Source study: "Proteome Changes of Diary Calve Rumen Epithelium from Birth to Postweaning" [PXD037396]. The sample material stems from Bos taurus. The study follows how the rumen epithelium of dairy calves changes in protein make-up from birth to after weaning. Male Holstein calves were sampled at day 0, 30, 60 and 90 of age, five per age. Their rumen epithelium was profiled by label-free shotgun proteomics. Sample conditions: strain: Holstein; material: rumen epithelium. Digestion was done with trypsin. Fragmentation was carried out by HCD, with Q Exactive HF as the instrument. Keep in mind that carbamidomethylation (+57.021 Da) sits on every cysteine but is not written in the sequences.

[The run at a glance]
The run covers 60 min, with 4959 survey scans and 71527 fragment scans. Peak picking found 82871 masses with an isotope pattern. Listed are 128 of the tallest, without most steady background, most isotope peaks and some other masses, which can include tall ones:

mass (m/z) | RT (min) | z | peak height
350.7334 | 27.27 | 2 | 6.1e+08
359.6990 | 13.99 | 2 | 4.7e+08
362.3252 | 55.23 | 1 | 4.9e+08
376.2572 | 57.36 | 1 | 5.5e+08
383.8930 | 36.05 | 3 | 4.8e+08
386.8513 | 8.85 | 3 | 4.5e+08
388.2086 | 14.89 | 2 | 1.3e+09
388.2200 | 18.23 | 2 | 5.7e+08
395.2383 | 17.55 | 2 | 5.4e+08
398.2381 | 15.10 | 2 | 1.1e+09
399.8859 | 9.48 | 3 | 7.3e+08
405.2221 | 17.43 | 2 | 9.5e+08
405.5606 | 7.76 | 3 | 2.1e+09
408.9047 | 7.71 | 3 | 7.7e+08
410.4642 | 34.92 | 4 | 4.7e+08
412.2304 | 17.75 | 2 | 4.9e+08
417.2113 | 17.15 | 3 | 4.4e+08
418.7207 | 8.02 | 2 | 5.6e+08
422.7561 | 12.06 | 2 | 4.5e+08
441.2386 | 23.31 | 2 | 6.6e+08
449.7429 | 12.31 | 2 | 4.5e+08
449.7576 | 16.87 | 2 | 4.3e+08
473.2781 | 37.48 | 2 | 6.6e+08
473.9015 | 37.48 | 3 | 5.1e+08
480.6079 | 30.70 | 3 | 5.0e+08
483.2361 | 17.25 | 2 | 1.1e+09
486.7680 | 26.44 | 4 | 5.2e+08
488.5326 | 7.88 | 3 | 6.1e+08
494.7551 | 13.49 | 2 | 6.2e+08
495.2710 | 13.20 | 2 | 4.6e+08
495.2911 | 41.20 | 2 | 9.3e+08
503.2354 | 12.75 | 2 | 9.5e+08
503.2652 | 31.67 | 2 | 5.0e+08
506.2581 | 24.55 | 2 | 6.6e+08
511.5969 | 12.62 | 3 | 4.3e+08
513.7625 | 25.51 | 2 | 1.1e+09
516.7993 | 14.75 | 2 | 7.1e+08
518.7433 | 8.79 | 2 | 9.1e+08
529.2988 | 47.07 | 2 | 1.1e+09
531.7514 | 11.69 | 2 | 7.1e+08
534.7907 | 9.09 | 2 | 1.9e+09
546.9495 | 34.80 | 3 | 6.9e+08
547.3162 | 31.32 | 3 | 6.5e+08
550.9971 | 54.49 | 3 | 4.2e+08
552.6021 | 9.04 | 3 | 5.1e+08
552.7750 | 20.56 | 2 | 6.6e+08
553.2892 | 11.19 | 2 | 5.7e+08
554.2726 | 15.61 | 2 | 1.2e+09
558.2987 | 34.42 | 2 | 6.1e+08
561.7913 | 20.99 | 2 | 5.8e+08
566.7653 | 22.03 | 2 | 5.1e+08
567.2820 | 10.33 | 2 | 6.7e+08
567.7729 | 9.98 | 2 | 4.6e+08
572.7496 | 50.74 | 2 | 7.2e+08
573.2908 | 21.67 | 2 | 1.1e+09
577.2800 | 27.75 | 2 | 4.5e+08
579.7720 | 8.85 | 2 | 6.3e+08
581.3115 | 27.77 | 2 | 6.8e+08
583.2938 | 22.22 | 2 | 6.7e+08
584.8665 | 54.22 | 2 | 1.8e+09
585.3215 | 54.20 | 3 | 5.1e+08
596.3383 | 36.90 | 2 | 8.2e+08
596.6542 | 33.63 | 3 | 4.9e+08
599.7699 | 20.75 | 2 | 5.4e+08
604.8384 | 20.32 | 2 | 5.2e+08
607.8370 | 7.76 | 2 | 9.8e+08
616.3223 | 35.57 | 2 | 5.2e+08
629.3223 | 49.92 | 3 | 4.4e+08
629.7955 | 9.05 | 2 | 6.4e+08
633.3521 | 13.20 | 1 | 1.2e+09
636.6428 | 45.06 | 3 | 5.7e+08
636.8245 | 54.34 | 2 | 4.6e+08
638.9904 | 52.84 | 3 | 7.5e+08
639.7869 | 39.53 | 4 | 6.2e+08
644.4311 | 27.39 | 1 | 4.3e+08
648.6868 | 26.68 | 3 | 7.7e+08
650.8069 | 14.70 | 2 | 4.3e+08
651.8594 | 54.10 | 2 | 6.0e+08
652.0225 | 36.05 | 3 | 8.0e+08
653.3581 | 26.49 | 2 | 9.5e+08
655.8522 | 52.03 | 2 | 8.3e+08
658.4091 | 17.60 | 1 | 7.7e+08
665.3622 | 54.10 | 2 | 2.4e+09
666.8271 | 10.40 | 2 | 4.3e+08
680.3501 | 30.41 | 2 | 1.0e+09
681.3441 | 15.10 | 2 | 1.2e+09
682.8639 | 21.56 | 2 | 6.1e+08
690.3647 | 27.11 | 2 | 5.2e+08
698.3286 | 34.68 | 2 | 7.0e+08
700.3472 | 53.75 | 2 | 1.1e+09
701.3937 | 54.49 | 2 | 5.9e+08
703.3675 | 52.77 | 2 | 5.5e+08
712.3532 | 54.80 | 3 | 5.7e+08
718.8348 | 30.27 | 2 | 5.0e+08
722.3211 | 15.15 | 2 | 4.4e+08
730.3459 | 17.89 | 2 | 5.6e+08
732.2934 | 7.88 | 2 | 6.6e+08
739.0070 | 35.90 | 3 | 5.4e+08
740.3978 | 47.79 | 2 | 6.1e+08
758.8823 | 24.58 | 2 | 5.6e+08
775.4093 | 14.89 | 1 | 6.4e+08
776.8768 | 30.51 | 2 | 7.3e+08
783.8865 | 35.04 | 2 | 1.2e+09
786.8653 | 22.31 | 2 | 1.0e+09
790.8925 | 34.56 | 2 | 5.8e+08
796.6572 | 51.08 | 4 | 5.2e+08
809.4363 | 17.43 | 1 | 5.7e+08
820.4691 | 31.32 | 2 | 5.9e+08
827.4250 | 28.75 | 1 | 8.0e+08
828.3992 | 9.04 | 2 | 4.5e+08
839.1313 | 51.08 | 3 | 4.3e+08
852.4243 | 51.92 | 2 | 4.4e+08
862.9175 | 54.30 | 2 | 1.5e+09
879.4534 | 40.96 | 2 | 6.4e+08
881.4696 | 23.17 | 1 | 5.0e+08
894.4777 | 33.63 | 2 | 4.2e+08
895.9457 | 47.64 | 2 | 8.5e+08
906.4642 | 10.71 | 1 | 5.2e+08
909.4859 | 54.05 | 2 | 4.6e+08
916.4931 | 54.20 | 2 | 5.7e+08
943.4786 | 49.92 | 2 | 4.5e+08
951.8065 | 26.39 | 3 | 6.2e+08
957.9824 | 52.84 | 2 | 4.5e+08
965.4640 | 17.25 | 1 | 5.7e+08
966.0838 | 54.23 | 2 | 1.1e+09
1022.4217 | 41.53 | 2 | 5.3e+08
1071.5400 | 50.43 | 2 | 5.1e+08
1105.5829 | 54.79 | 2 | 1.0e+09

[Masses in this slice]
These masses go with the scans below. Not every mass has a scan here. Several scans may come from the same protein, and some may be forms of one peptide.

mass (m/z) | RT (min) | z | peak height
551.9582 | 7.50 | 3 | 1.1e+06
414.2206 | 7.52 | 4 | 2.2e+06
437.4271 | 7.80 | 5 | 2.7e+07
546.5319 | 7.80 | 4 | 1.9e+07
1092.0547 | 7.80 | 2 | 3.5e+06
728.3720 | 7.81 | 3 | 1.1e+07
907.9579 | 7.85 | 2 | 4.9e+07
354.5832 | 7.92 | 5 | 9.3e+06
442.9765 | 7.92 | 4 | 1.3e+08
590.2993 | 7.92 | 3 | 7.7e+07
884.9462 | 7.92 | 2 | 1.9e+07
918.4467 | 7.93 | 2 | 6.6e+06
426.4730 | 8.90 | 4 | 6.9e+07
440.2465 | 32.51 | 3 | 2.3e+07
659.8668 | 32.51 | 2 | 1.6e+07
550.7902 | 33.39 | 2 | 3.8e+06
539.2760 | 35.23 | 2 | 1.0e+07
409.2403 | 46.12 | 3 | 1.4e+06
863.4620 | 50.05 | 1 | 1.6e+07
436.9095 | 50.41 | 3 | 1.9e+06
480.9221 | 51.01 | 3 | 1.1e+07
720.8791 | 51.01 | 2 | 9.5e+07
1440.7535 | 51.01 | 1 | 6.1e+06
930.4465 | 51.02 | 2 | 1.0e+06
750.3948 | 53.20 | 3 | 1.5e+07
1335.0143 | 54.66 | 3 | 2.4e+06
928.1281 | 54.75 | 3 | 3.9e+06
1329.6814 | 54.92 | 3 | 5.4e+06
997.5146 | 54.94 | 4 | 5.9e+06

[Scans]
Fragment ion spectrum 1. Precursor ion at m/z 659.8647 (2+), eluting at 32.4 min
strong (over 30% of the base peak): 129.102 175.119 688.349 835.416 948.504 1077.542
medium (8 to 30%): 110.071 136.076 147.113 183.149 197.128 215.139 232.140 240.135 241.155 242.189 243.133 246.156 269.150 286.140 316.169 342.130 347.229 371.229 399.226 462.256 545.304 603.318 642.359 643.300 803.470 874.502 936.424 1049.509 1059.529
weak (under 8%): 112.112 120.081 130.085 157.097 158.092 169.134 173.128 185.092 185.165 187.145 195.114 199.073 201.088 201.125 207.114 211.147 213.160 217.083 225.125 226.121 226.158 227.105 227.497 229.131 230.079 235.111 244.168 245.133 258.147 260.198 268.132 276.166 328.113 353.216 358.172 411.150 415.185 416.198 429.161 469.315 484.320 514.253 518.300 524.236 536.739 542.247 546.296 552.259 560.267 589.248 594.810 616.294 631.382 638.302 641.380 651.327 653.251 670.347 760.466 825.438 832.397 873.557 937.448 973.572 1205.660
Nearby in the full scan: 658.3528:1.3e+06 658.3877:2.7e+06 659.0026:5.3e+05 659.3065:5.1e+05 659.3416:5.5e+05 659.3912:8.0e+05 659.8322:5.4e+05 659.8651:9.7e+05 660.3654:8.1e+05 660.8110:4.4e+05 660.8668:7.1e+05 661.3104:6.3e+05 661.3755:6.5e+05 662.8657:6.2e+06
Peptide call: IKELFPEDSLK
Probability correct: 0.99
Source protein: a variant or close relative of Serpin domain-containing protein (LOC519132, A0A3Q1ML33)
Matched peaks: 120.081 immonium F; 129.102 y1-18; 130.085 y1-17; 147.113 y1; 242.189 b2; 260.198 y2; 342.130 internal PED; 347.229 y3; 353.216 b3-18; 371.229 b3; 429.161 internal PEDS; 462.256 y4; 484.320 b4; 518.300 internal KELF; 542.247 internal PEDSL; 594.810 y10-17^2+; 603.318 y10^2+; 631.382 b5; 670.347 y6-18; 688.349 y6; 835.416 y7; 948.504 y8; 1059.529 b9; 1077.542 y9; 1205.660 y10

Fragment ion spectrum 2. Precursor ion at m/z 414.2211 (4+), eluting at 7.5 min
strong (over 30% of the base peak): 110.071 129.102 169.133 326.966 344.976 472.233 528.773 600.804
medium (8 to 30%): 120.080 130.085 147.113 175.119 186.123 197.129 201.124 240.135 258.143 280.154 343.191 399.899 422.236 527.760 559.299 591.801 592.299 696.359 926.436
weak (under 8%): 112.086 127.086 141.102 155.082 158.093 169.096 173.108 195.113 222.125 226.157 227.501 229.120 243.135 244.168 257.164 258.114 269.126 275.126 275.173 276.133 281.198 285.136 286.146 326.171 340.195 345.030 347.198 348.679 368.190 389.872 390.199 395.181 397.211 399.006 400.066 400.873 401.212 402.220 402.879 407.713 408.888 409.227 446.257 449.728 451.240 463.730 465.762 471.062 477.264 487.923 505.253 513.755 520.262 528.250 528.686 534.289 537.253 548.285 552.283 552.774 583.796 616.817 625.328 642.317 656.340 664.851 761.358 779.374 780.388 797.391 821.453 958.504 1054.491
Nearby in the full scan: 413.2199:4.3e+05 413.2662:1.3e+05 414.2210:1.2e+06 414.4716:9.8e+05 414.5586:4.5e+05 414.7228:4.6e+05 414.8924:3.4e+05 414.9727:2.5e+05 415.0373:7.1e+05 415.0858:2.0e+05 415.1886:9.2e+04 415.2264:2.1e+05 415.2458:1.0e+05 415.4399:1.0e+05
Peptide call: PVEKPGNVHHHFQK
Probability correct: 0.99
Source protein: a variant or close relative of Serpin domain-containing protein (LOC519132, A0A3Q1ML33)
Matched peaks: 110.071 immonium H; 120.080 immonium F; 129.102 y1-18; 130.085 y1-17; 147.113 y1; 169.133 a2; 197.129 b2; 258.143 y2-17; 269.126 internal PGN; 275.173 y2; 280.154 y4^2+; 326.171 b3; 348.679 y5^2+; 400.873 y10^3+; 402.220 b8-18^2+; 422.236 y3; 505.253 internal PGNVH; 534.289 b5-17; 548.285 b10^2+; 552.283 y9^2+; 559.299 y4; 592.299 y10-17^2+; 600.804 y10^2+; 616.817 b11^2+; 656.340 y11-17^2+; 664.851 y11^2+; 696.359 y5; 821.453 b8; 958.504 b9

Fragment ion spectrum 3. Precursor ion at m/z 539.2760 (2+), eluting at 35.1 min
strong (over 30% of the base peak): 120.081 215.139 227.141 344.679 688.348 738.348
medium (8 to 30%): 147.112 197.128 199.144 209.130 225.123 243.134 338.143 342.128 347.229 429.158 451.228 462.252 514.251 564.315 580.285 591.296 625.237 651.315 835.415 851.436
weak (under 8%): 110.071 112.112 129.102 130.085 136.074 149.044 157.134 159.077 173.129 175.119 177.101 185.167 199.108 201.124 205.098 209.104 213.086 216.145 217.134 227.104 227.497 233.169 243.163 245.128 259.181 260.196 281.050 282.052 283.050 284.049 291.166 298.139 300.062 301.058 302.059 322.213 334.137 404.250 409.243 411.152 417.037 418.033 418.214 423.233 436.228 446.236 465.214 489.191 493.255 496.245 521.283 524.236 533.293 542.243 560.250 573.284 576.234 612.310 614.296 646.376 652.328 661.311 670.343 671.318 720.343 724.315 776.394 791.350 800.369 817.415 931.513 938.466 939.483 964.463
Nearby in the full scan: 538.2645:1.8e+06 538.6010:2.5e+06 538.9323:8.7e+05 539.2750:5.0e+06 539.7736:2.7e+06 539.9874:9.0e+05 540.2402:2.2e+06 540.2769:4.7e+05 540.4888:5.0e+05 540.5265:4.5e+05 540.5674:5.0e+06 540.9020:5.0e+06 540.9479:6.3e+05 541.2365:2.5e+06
Compared with scan 1, the neutral mass is about 241.18 Da lighter. Recurring here: scan 1's y1, y2, y3, y4, y6 and y7.
Peptide call: ELFPEDSLK
Probability correct: 0.99
Source protein: a variant or close relative of Serpin domain-containing protein (LOC519132, A0A3Q1ML33)
Matched peaks: 120.081 immonium F; 129.102 y1-18; 130.085 y1-17; 147.112 y1; 173.129 internal SL-28; 199.108 internal PE-28; 201.124 internal SL; 215.139 a2; 216.145 a2 M+1; 217.134 internal FP-28; 225.123 b2-18; 227.104 internal PE; 243.134 b2; 245.128 internal FP; 260.196 y2; 342.128 internal PED; 344.679 y6^2+; 347.229 y3; 418.214 y7^2+; 429.158 internal PEDS; 462.252 y4; 542.243 internal PEDSL; 573.284 y5-18; 591.296 y5; 670.343 y6-18; 671.318 y6-17; 688.348 y6; 817.415 y7-18; 835.415 y7

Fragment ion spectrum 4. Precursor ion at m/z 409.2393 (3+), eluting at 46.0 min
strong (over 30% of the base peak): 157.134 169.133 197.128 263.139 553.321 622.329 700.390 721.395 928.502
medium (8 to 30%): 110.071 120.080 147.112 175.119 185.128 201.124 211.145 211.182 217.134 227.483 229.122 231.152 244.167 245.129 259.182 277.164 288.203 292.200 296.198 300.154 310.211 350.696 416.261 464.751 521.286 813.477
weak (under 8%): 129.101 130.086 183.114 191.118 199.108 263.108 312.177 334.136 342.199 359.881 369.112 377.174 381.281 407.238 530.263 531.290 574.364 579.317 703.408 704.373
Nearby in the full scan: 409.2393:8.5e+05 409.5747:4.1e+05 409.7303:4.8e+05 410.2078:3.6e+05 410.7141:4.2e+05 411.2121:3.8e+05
Peptide call: LAIDLFHQIR
Probability correct: 0.99
Source protein: Serpin domain-containing protein (LOC519132, A0A3Q1ML33)
Matched peaks: 110.071 immonium H; 120.080 immonium F; 157.134 a2; 175.119 y1; 185.128 b2; 277.164 y4^2+; 288.203 y2; 300.154 internal AID; 342.199 internal IDL; 350.696 y5^2+; 407.238 y6^2+; 416.261 y3; 464.751 y7^2+; 521.286 y8^2+; 553.321 y4; 700.390 y5; 813.477 y6; 928.502 y7

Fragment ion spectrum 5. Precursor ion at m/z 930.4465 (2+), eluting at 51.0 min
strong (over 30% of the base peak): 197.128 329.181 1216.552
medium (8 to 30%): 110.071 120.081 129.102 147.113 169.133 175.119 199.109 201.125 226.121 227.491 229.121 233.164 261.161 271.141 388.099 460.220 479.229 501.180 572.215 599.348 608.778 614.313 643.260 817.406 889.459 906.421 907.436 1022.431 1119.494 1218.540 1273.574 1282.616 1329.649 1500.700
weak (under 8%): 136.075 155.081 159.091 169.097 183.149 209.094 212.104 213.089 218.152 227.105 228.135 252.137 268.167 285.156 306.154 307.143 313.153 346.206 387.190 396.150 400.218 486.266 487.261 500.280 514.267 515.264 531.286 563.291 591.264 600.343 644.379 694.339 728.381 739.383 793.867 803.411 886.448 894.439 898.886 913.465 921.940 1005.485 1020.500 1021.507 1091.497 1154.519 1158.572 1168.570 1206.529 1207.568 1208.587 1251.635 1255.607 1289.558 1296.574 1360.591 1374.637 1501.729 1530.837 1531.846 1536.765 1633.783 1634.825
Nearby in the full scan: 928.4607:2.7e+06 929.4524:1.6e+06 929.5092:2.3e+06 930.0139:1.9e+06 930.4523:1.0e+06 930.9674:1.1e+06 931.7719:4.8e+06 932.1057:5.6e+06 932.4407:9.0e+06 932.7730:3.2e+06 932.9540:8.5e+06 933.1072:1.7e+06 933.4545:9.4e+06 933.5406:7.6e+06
Peptide call: EPPPGMFVVPDTVDMTK
Probability correct: 0.80
Matched peaks: 120.081 immonium F; 129.102 y1-18; 147.113 y1; 199.109 a2; 209.094 b2-18; 227.105 b2; 460.220 b5-18; 591.264 b6-18; 694.339 y6; 817.406 y15^2+; 906.421 y8; 921.940 precursor-17^2+; 1005.485 y9; 1251.635 y11; 1536.765 y14; 1633.783 y15

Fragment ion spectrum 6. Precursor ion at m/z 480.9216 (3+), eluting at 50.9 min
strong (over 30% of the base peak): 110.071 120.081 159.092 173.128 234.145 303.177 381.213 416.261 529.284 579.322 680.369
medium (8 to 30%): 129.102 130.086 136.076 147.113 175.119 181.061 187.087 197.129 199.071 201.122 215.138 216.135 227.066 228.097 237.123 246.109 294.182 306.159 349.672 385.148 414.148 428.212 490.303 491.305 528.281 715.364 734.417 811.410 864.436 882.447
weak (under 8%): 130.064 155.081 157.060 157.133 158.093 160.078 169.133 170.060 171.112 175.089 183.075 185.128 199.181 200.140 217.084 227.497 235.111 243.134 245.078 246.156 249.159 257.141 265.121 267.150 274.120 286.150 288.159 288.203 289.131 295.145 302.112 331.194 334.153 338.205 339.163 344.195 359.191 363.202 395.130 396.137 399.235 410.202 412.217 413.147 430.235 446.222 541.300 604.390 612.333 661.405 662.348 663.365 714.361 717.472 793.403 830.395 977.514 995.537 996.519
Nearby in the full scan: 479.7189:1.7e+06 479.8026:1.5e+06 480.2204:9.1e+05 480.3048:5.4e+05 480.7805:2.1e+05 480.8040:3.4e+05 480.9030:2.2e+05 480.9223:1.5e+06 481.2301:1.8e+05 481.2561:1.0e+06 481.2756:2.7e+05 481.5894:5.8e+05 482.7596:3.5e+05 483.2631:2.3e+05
Peptide call: SISSALAMTYLGAR
Probability correct: 0.99
Source protein: Serpin domain-containing protein (LOC519132, A0A3Q1ML33)
Matched peaks: 136.076 immonium Y; 158.093 y1-17; 173.128 a2; 175.119 y1; 201.122 b2; 228.097 internal SSA-18; 246.109 internal SSA; 246.156 y2; 286.150 y3-17; 288.159 b3; 303.177 y3; 359.191 internal ISSA; 399.235 y4-17; 416.261 y4; 428.212 b5-18; 446.222 b5; 541.300 b6-18; 579.322 y5; 612.333 b7-18; 680.369 y6; 793.403 y7-18; 811.410 y7; 864.436 y8-18; 882.447 y8; 977.514 y9-18; 995.537 y9

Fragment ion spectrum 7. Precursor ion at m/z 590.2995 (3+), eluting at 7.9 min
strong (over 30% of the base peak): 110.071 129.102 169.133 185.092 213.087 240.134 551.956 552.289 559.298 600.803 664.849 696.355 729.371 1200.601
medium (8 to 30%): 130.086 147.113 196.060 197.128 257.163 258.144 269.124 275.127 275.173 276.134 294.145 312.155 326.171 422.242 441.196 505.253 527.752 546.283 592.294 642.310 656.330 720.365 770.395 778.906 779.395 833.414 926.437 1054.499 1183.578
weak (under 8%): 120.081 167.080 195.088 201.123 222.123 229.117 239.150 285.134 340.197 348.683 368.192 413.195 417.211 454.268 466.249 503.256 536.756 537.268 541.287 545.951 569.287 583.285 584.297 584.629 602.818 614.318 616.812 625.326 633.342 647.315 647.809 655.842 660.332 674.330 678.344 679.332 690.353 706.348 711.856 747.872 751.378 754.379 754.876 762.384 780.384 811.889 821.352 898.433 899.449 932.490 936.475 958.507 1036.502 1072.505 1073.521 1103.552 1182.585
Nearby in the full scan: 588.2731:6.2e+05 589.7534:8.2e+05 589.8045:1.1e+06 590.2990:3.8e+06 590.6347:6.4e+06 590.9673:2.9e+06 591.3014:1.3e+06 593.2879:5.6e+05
Compared with scan 2, this peptide measures about 115.02 Da heavier. Shared peaks include scan 2's y1, y2, y3, y4, y5, y5^2+, y10^2+ and y11^2+. Shifted by that mass, divided by the ion's charge: scan 2's b2 to 312.155 (b3 here), b3 to 441.196 (b4 here), b8 to 936.475 (b9 here), b9 to 1073.521 (b10 here), b11^2+ to 674.330 (b12^2+ here).
Peptide call: DPVEKPGNVHHHFQK
Probability correct: 0.99
Source protein: a variant or close relative of Serpin domain-containing protein (LOC519132, A0A3Q1ML33)
Matched peaks: 110.071 immonium H; 120.081 immonium F; 129.102 y1-18; 130.086 y1-17; 147.113 y1; 169.133 internal PV-28; 185.092 a2; 197.128 internal PV; 201.123 internal VE-28; 213.087 b2; 229.117 internal VE; 258.144 y2-17; 269.124 internal PGN; 275.127 internal HH; 275.173 y2; 276.134 internal FQ; 285.134 internal HF; 294.145 b3-18; 312.155 b3; 326.171 internal PVE; 348.683 y5^2+; 368.192 internal PGNV; 413.195 internal HFQ; 417.211 y6^2+; 422.242 y3; 441.196 b4; 454.268 internal PVEK; 505.253 internal PGNVH; 537.268 b10^2+; 541.287 y4-18; 551.956 y14^3+; 552.289 y14^3+ M+1; 559.298 y4; 569.287 b5; 584.297 precursor-18^3+; 584.629 precursor-17^3+; 592.294 y10-17^2+; 600.803 y10^2+; 642.310 internal PGNVHH; 656.330 y11-17^2+; 664.849 y11^2+; 674.330 b12^2+; 679.332 y5-17; 696.355 y5; 706.348 b7-17; 720.365 y12-18^2+; 729.371 y12^2+; 747.872 b13^2+; 770.395 y13-17^2+; 778.906 y13^2+; 811.889 b14^2+; 833.414 y6; 932.490 y7; 936.475 b9; 1073.521 b10; 1103.552 y9; 1183.578 y10-17; 1200.601 y10

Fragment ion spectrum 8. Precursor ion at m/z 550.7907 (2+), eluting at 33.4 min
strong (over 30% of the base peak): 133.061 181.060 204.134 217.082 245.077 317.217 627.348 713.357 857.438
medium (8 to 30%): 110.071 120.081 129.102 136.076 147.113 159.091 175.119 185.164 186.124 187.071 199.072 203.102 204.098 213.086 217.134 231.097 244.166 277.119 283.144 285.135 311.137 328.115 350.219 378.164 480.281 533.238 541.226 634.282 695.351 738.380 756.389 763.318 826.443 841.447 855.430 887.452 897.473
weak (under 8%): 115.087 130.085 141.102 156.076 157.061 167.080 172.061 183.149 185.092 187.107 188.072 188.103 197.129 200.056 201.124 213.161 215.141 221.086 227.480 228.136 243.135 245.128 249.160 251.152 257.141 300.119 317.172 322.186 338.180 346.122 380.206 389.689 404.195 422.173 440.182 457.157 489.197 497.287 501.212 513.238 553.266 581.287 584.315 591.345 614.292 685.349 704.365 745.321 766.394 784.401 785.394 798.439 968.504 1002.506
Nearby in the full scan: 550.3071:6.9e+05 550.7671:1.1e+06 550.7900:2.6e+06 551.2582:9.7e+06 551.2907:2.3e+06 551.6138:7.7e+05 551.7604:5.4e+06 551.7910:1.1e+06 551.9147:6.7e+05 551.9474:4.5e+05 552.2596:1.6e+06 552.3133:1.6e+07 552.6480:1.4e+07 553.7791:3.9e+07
Peptide call: VLHFSEIAAN
Probability correct: 0.99
Source protein: a variant or close relative of Serpin domain-containing protein (LOC519132, A0A3Q1ML33)
Matched peaks: 110.071 immonium H; 120.081 immonium F; 133.061 y1; 185.164 a2; 187.071 y2-17; 188.072 y2-17 M+1; 204.098 y2; 213.161 b2; 350.219 b3; 497.287 b4; 584.315 b5; 695.351 b6-18; 713.357 b6; 826.443 b7; 897.473 b8; 968.504 b9

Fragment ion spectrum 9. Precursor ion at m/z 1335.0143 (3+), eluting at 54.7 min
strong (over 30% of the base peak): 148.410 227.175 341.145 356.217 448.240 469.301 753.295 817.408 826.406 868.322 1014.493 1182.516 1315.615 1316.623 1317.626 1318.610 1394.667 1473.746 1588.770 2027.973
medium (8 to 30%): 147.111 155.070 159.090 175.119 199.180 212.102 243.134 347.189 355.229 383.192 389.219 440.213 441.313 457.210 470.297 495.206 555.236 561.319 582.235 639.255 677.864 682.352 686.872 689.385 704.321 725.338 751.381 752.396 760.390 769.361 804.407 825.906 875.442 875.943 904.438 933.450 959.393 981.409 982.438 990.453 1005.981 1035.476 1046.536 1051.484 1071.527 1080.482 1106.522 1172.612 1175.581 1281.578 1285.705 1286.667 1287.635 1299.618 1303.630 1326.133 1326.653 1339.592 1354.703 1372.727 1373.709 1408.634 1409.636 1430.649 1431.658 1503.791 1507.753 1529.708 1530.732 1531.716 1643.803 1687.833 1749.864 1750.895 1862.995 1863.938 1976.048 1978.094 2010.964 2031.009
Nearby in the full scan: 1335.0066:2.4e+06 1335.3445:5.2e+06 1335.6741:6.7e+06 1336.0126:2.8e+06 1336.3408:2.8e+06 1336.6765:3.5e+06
Peptide call: ILEIPYKGEELSMM[Oxidation]VLLPNEVDGLQELEDQLTAEK
Probability correct: 0.75
Competing matches: ILEIPYKGEELSM[Oxidation]MVLLPNEVDGLQELEDQLTAEK (0.25)
Same sequence; the site is what is uncertain.
Source protein: a variant or close relative of Serpin domain-containing protein (LOC519132, A0A3Q1ML33)
Matched peaks for the leading candidate: 147.111 y1; 199.180 a2; 212.102 internal PN; 227.175 b2; 243.134 internal LE; 341.145 internal PNE; 347.189 y3; 356.217 b3; 389.219 internal PYK; 440.213 internal PNEV; 448.240 y4; 469.301 b4; 555.236 internal PNEVD; 561.319 y5; 677.864 b12-18^2+; 686.872 b12^2+; 689.385 y6; 704.321 internal PYKGEE; 752.396 b13^2+; 804.407 y7; 825.906 b14^2+; 826.406 b14^2+ M+1; 875.442 b15^2+; 875.943 b15^2+ M+1; 933.450 y8; 1005.981 y18-17^2+; 1014.493 y18^2+; 1046.536 y9; 1172.612 b10; 1175.581 y10; 1285.705 b11; 1303.630 y11; 1354.703 b12-18; 1372.727 b12; 1473.746 y13; 1503.791 b13; 1588.770 y14; 1687.833 y15; 1749.864 b15; 1976.048 b17; 2010.964 y18-17; 2027.973 y18

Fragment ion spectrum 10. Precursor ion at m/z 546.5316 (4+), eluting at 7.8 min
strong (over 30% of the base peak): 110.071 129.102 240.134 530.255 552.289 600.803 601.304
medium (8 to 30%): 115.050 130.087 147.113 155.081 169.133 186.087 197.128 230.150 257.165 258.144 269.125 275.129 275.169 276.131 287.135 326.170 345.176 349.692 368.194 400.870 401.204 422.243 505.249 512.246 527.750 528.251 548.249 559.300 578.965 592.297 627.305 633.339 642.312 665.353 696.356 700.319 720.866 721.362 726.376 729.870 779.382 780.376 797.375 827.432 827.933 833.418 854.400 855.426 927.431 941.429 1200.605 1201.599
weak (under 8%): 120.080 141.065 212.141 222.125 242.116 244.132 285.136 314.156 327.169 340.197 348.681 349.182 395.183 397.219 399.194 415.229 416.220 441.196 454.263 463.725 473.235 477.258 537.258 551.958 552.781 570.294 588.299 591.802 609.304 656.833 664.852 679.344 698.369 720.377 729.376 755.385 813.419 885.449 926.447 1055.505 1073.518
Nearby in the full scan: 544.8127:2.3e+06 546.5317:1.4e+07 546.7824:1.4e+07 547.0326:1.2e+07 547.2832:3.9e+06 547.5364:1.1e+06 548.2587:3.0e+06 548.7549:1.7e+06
Against scan 7, this peptide measures about 414.22 Da heavier. Recurring here: scan 7's y5, y5^2+, y6, y10, y10^2+, y11^2+, y12^2+ and y14^3+. Moved by the same mass: that scan's b2 to 627.305 (b7 here), b3 to 726.376 (b8 here), b4 to 855.426 (b9 here).
Peptide call: GGATKDPVEKPGNVHHHFQK
Probability correct: 0.99
Source protein: a variant or close relative of Serpin domain-containing protein (LOC519132, A0A3Q1ML33)
Matched peaks: 110.071 immonium H; 115.050 b2; 120.080 immonium F; 129.102 y1-18; 130.087 y1-17; 147.113 y1; 155.081 internal PG; 169.133 internal PV-28; 186.087 b3; 197.128 internal PV; 212.141 internal TK-18; 230.150 internal TK; 258.144 y2-17; 269.125 b4-18; 275.169 y2; 276.131 internal FQ; 285.136 internal HF; 287.135 b4; 314.156 b7^2+; 326.170 internal PVE; 327.169 internal TKD-18; 345.176 internal TKD; 348.681 y5^2+; 368.194 internal PGNV; 397.219 b5-18; 400.870 y10^3+; 401.204 y10^3+ M+1; 415.229 b5; 422.243 y3; 441.196 internal DPVE; 454.263 internal PVEK; 505.249 internal PGNVH; 512.246 b6-18; 530.255 b6; 551.958 y14^3+; 559.300 y4; 592.297 y10-17^2+; 600.803 y10^2+; 609.304 b7-18; 627.305 b7; 642.312 internal PGNVHH; 664.852 y11^2+; 696.356 y5; 720.377 y12-18^2+; 720.866 y12-17^2+; 721.362 y12-17^2+ M+1; 726.376 b8; 729.376 y12^2+; 827.432 y14^2+; 833.418 y6; 855.426 b9; 1200.605 y10; 1201.599 y10 M+1

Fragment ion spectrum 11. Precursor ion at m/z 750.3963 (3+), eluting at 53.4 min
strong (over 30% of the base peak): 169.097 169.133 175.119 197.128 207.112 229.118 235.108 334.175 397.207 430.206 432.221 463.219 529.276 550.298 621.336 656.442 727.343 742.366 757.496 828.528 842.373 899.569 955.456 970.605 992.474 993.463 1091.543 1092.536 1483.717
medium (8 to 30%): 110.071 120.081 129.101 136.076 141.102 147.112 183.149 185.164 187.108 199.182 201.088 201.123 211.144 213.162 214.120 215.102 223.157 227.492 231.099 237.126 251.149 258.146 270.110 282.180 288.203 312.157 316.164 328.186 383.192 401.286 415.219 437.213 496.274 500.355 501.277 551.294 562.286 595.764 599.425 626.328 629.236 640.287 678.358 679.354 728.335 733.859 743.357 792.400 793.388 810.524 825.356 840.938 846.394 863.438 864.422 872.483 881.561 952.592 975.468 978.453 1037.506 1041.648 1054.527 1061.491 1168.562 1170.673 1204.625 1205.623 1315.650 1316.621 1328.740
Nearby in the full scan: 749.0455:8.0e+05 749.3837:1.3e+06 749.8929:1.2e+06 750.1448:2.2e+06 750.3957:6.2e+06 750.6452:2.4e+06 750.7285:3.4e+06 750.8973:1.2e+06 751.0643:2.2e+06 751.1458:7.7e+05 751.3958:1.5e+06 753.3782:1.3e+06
Peptide call: SFVEVTEEGTEAAAATGVVIIR
Probability correct: 0.99
Source protein: a variant or close relative of Serpin domain-containing protein (LOC519132, A0A3Q1ML33)
Matched peaks: 120.081 immonium F; 175.119 y1; 207.112 a2; 214.120 internal AAA; 235.108 b2; 258.146 internal TGV; 288.203 y2; 316.164 b3-18; 328.186 internal VEV; 334.175 b3; 401.286 y3; 463.219 b4; 500.355 y4; 562.286 b5; 599.425 y5; 656.442 y6; 757.496 y7; 810.524 y8-18; 828.528 y8; 881.561 y9-18; 899.569 y9; 952.592 y10-18; 970.605 y10; 978.453 b9; 1041.648 y11; 1061.491 b10-18; 1170.673 y12; 1328.740 y14

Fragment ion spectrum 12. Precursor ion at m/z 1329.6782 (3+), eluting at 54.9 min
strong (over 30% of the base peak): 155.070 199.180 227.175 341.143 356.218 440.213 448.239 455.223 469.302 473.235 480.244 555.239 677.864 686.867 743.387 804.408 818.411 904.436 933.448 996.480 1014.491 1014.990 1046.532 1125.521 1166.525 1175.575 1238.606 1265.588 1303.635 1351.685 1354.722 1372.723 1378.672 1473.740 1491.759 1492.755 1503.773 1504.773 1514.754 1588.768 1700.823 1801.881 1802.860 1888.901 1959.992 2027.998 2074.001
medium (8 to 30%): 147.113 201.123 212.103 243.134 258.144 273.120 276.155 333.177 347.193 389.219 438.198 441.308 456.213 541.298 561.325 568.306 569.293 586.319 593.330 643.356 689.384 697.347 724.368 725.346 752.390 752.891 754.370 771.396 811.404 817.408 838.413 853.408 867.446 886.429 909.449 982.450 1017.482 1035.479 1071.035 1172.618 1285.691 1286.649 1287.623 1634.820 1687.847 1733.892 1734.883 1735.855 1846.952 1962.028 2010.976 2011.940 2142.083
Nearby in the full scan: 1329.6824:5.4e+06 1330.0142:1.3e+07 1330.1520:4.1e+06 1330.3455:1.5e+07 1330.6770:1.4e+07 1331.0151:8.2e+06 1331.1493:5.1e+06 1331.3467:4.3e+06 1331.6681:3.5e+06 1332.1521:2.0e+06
Peptide call: ILEIPYKGEELSMMVLLPNEVDGLQELEDQLTAEK
Probability correct: 0.99
Source protein: a variant or close relative of Serpin domain-containing protein (LOC519132, A0A3Q1ML33)
Matched peaks: 147.113 y1; 199.180 a2; 201.123 internal LS; 212.103 internal PN; 227.175 b2; 243.134 internal LE; 258.144 y2-18; 276.155 y2; 341.143 internal PNE; 347.193 y3; 356.218 b3; 389.219 internal PYK; 440.213 internal PNEV; 441.308 a4; 448.239 y4; 469.302 b4; 555.239 internal PNEVD; 561.325 y5; 643.356 b11^2+; 677.864 b12-18^2+; 686.867 b12^2+; 689.384 y6; 743.387 b13-18^2+; 752.390 b13^2+; 752.891 b13^2+ M+1; 804.408 y7; 867.446 b15^2+; 933.448 y8; 1014.491 y18^2+; 1014.990 y18^2+ M+1; 1046.532 y9; 1071.035 y19^2+; 1172.618 b10; 1175.575 y10; 1285.691 b11; 1303.635 y11; 1354.722 b12-18; 1372.723 b12; 1473.740 y13; 1503.773 b13; 1504.773 b13 M+1; 1588.768 y14; 1634.820 b14; 1687.847 y15; 1733.892 b15; 1734.883 b15 M+1; 1846.952 b16

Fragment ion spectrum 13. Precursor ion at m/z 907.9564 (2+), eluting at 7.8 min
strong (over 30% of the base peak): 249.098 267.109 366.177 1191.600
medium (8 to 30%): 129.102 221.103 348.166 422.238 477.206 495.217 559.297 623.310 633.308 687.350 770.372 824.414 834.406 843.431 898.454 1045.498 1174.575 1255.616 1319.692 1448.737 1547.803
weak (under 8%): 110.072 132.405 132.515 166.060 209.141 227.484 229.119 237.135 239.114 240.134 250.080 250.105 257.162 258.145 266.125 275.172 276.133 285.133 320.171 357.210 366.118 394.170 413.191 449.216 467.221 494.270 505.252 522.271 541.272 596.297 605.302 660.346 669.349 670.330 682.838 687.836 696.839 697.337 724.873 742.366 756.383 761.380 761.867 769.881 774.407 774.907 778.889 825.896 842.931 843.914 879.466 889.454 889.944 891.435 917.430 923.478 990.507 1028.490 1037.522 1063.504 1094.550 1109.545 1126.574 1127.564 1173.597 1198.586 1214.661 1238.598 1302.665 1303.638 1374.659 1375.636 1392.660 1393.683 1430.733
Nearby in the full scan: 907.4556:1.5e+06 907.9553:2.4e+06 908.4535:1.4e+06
Peptide call: EHVEKPGNVHQHFQK with an M+1 precursor
Probability correct: 0.99
Source protein: a variant or close relative of Serpin domain-containing protein (LOC519132, A0A3Q1ML33)
Matched peaks: 110.072 immonium H; 129.102 y1-18; 209.141 internal HV-28; 229.119 internal VE; 237.135 internal HV; 239.114 a2; 249.098 b2-18; 257.162 y2-18; 258.145 y2-17; 266.125 internal HQ; 267.109 b2; 275.172 y2; 276.133 internal FQ; 285.133 internal HF; 348.166 b3-18; 357.210 internal VEK; 366.177 b3; 413.191 internal QHF; 422.238 y3; 467.221 a4; 477.206 b4-18; 494.270 internal HVEK; 495.217 b4; 505.252 internal PGNVH; 559.297 y4; 596.297 y10^2+; 605.302 b5-18; 623.310 b5; 633.308 internal PGNVHQ; 660.346 y11^2+; 670.330 y5-17; 687.350 y5; 687.836 b12-18^2+; 696.839 b12^2+; 697.337 b12^2+ M+1; 724.873 y12^2+; 761.380 b13-18^2+; 761.867 b13-17^2+; 770.372 b13^2+; 774.407 y13^2+; 774.907 y13^2+ M+1; 824.414 y6; 825.896 b14-17^2+; 834.406 b14^2+; 842.931 y14^2+; 843.431 y14^2+ M+1; 891.435 b8; 898.454 precursor-18^2+; 923.478 y7; 990.507 b9; 1037.522 y8; 1094.550 y9; 1109.545 b10-18; 1127.564 b10; 1174.575 y10-17; 1191.600 y10; 1238.598 b11-17; 1255.616 b11; 1302.665 y11-17; 1319.692 y11; 1374.659 b12-18; 1375.636 b12-17; 1392.660 b12; 1430.733 y12-18; 1448.737 y12; 1547.803 y13

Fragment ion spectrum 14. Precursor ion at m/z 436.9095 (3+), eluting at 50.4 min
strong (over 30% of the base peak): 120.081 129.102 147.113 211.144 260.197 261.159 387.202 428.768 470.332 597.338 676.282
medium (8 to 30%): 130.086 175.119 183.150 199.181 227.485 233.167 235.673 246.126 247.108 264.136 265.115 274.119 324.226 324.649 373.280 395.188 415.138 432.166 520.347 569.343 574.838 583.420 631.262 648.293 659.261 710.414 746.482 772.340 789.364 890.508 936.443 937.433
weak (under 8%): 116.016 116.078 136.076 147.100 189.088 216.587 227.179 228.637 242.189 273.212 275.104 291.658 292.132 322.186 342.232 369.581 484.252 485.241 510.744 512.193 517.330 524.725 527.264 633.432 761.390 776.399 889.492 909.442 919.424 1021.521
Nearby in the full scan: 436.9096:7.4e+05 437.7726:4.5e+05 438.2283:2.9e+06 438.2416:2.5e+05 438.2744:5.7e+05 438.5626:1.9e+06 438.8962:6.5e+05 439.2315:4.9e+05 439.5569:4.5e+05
Peptide call: CDRPFLFLIK
Probability correct: 0.99
Source protein: a variant or close relative of Serpin domain-containing protein (LOC519132, A0A3Q1ML33)
Matched peaks: 120.081 immonium F; 129.102 y1-18; 130.086 y1-17; 147.113 y1; 216.587 b3^2+; 260.197 y2; 265.115 b4^2+; 373.280 y3; 395.188 b6^2+; 415.138 b3-17; 432.166 b3; 512.193 b4-17; 517.330 y8^2+; 520.347 y4; 574.838 y9^2+; 633.432 y5; 648.293 a5; 659.261 b5-17; 676.282 b5; 772.340 b6-17; 789.364 b6; 919.424 b7-17; 936.443 b7

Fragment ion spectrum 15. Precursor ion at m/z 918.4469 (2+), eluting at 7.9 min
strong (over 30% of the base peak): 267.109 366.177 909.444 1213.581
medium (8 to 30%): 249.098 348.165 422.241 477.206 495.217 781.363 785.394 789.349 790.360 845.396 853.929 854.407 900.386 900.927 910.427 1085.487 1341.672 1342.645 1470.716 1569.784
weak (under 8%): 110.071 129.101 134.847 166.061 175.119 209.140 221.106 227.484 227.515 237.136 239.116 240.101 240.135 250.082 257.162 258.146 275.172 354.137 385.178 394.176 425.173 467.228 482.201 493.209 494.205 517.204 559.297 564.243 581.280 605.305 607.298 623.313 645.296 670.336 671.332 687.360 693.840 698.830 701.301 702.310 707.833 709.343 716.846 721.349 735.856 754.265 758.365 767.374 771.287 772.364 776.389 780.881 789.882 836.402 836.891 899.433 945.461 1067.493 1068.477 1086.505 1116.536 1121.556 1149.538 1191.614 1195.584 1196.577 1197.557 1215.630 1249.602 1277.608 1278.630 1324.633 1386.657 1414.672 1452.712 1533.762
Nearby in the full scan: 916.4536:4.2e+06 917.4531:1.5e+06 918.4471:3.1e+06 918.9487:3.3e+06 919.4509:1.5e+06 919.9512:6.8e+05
Peptide call: unknown

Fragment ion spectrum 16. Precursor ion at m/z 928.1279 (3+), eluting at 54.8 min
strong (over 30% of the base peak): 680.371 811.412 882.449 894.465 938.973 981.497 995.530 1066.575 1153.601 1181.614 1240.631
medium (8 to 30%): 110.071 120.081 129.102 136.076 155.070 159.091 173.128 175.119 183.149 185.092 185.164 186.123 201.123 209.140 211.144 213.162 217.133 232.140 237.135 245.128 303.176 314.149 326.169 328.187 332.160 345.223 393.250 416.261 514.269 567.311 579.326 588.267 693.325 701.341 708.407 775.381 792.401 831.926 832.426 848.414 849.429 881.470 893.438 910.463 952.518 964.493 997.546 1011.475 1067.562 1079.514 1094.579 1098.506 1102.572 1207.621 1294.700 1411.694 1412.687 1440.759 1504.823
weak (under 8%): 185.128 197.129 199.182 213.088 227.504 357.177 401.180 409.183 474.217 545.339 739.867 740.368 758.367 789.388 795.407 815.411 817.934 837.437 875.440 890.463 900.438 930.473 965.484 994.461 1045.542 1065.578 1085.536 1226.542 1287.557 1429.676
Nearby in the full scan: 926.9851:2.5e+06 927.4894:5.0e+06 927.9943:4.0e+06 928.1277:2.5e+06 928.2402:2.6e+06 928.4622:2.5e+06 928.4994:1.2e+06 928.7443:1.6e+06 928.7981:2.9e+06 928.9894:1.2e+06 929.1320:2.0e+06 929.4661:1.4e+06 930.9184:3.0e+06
Relative to scan 6, the neutral mass is about 1341.62 Da heavier. Recurring here: scan 6's y1, y3, y4, y5, y6, y7, y8 and y9.
Peptide call: SEKENIFYSPFSISSALAMTYLGAR
Probability correct: 0.99
Source protein: a variant or close relative of Serpin domain-containing protein (LOC519132, A0A3Q1ML33)
Matched peaks: 120.081 immonium F; 136.076 immonium Y; 175.119 y1; 303.176 y3; 314.149 internal SPF-18; 332.160 internal SPF; 357.177 internal ENI; 416.261 y4; 474.217 b4; 579.326 y5; 588.267 b5; 680.371 y6; 701.341 b6; 811.412 y7; 848.414 b7; 882.449 y8; 994.461 b8-17; 995.530 y9; 1011.475 b8; 1066.575 y10; 1098.506 b9; 1153.601 y11; 1240.631 y12; 1429.676 b12; 1440.759 y14

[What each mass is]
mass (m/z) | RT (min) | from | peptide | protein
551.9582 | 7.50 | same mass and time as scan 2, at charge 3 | PVEKPGNVHHHFQK | a variant or close relative of Serpin domain-containing protein (A0A3Q1ML33)
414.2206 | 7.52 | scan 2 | PVEKPGNVHHHFQK | a variant or close relative of Serpin domain-containing protein (A0A3Q1ML33)
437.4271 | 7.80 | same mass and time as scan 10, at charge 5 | GGATKDPVEKPGNVHHHFQK | a variant or close relative of Serpin domain-containing protein (A0A3Q1ML33)
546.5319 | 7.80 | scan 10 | GGATKDPVEKPGNVHHHFQK | a variant or close relative of Serpin domain-containing protein (A0A3Q1ML33)
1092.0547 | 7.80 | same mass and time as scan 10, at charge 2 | GGATKDPVEKPGNVHHHFQK | a variant or close relative of Serpin domain-containing protein (A0A3Q1ML33)
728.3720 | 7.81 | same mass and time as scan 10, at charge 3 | GGATKDPVEKPGNVHHHFQK | a variant or close relative of Serpin domain-containing protein (A0A3Q1ML33)
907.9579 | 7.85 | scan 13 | EHVEKPGNVHQHFQK with an M+1 precursor | a variant or close relative of Serpin domain-containing protein (A0A3Q1ML33)
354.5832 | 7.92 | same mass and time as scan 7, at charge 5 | DPVEKPGNVHHHFQK | a variant or close relative of Serpin domain-containing protein (A0A3Q1ML33)
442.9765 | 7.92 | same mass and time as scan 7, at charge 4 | DPVEKPGNVHHHFQK | a variant or close relative of Serpin domain-containing protein (A0A3Q1ML33)
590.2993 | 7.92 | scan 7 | DPVEKPGNVHHHFQK | a variant or close relative of Serpin domain-containing protein (A0A3Q1ML33)
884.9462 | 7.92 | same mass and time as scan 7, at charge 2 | DPVEKPGNVHHHFQK | a variant or close relative of Serpin domain-containing protein (A0A3Q1ML33)
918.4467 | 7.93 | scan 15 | unassigned | -
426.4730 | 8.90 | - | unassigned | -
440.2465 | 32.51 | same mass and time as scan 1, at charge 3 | IKELFPEDSLK | a variant or close relative of Serpin domain-containing protein (A0A3Q1ML33)
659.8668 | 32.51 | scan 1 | IKELFPEDSLK | a variant or close relative of Serpin domain-containing protein (A0A3Q1ML33)
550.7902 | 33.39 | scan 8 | VLHFSEIAAN | a variant or close relative of Serpin domain-containing protein (A0A3Q1ML33)
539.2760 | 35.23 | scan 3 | ELFPEDSLK | a variant or close relative of Serpin domain-containing protein (A0A3Q1ML33)
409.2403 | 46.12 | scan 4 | LAIDLFHQIR | Serpin domain-containing protein (A0A3Q1ML33)
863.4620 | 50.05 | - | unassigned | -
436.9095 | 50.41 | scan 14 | CDRPFLFLIK | a variant or close relative of Serpin domain-containing protein (A0A3Q1ML33)
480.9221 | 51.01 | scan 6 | SISSALAMTYLGAR | Serpin domain-containing protein (A0A3Q1ML33)
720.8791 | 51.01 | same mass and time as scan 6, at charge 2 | SISSALAMTYLGAR | Serpin domain-containing protein (A0A3Q1ML33)
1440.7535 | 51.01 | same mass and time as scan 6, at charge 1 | SISSALAMTYLGAR | Serpin domain-containing protein (A0A3Q1ML33)
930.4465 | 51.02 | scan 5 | EPPPGMFVVPDTVDMTK (uncertain) | -
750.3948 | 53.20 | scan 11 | SFVEVTEEGTEAAAATGVVIIR | a variant or close relative of Serpin domain-containing protein (A0A3Q1ML33)
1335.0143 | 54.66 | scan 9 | ILEIPYKGEELSMM[Oxidation]VLLPNEVDGLQELEDQLTAEK (site uncertain) | a variant or close relative of Serpin domain-containing protein (A0A3Q1ML33)
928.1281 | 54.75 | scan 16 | SEKENIFYSPFSISSALAMTYLGAR | a variant or close relative of Serpin domain-containing protein (A0A3Q1ML33)
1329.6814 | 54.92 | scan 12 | ILEIPYKGEELSMMVLLPNEVDGLQELEDQLTAEK | a variant or close relative of Serpin domain-containing protein (A0A3Q1ML33)
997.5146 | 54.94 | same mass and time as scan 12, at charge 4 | ILEIPYKGEELSMMVLLPNEVDGLQELEDQLTAEK | a variant or close relative of Serpin domain-containing protein (A0A3Q1ML33)

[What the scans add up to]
- Scans 1, 2, 3, 4, 6, 7, 8, 9, 10, 11, 12, 13, 14 and 16: 13 peptides of Serpin domain-containing protein (LOC519132, A0A3Q1ML33) or of its close relatives.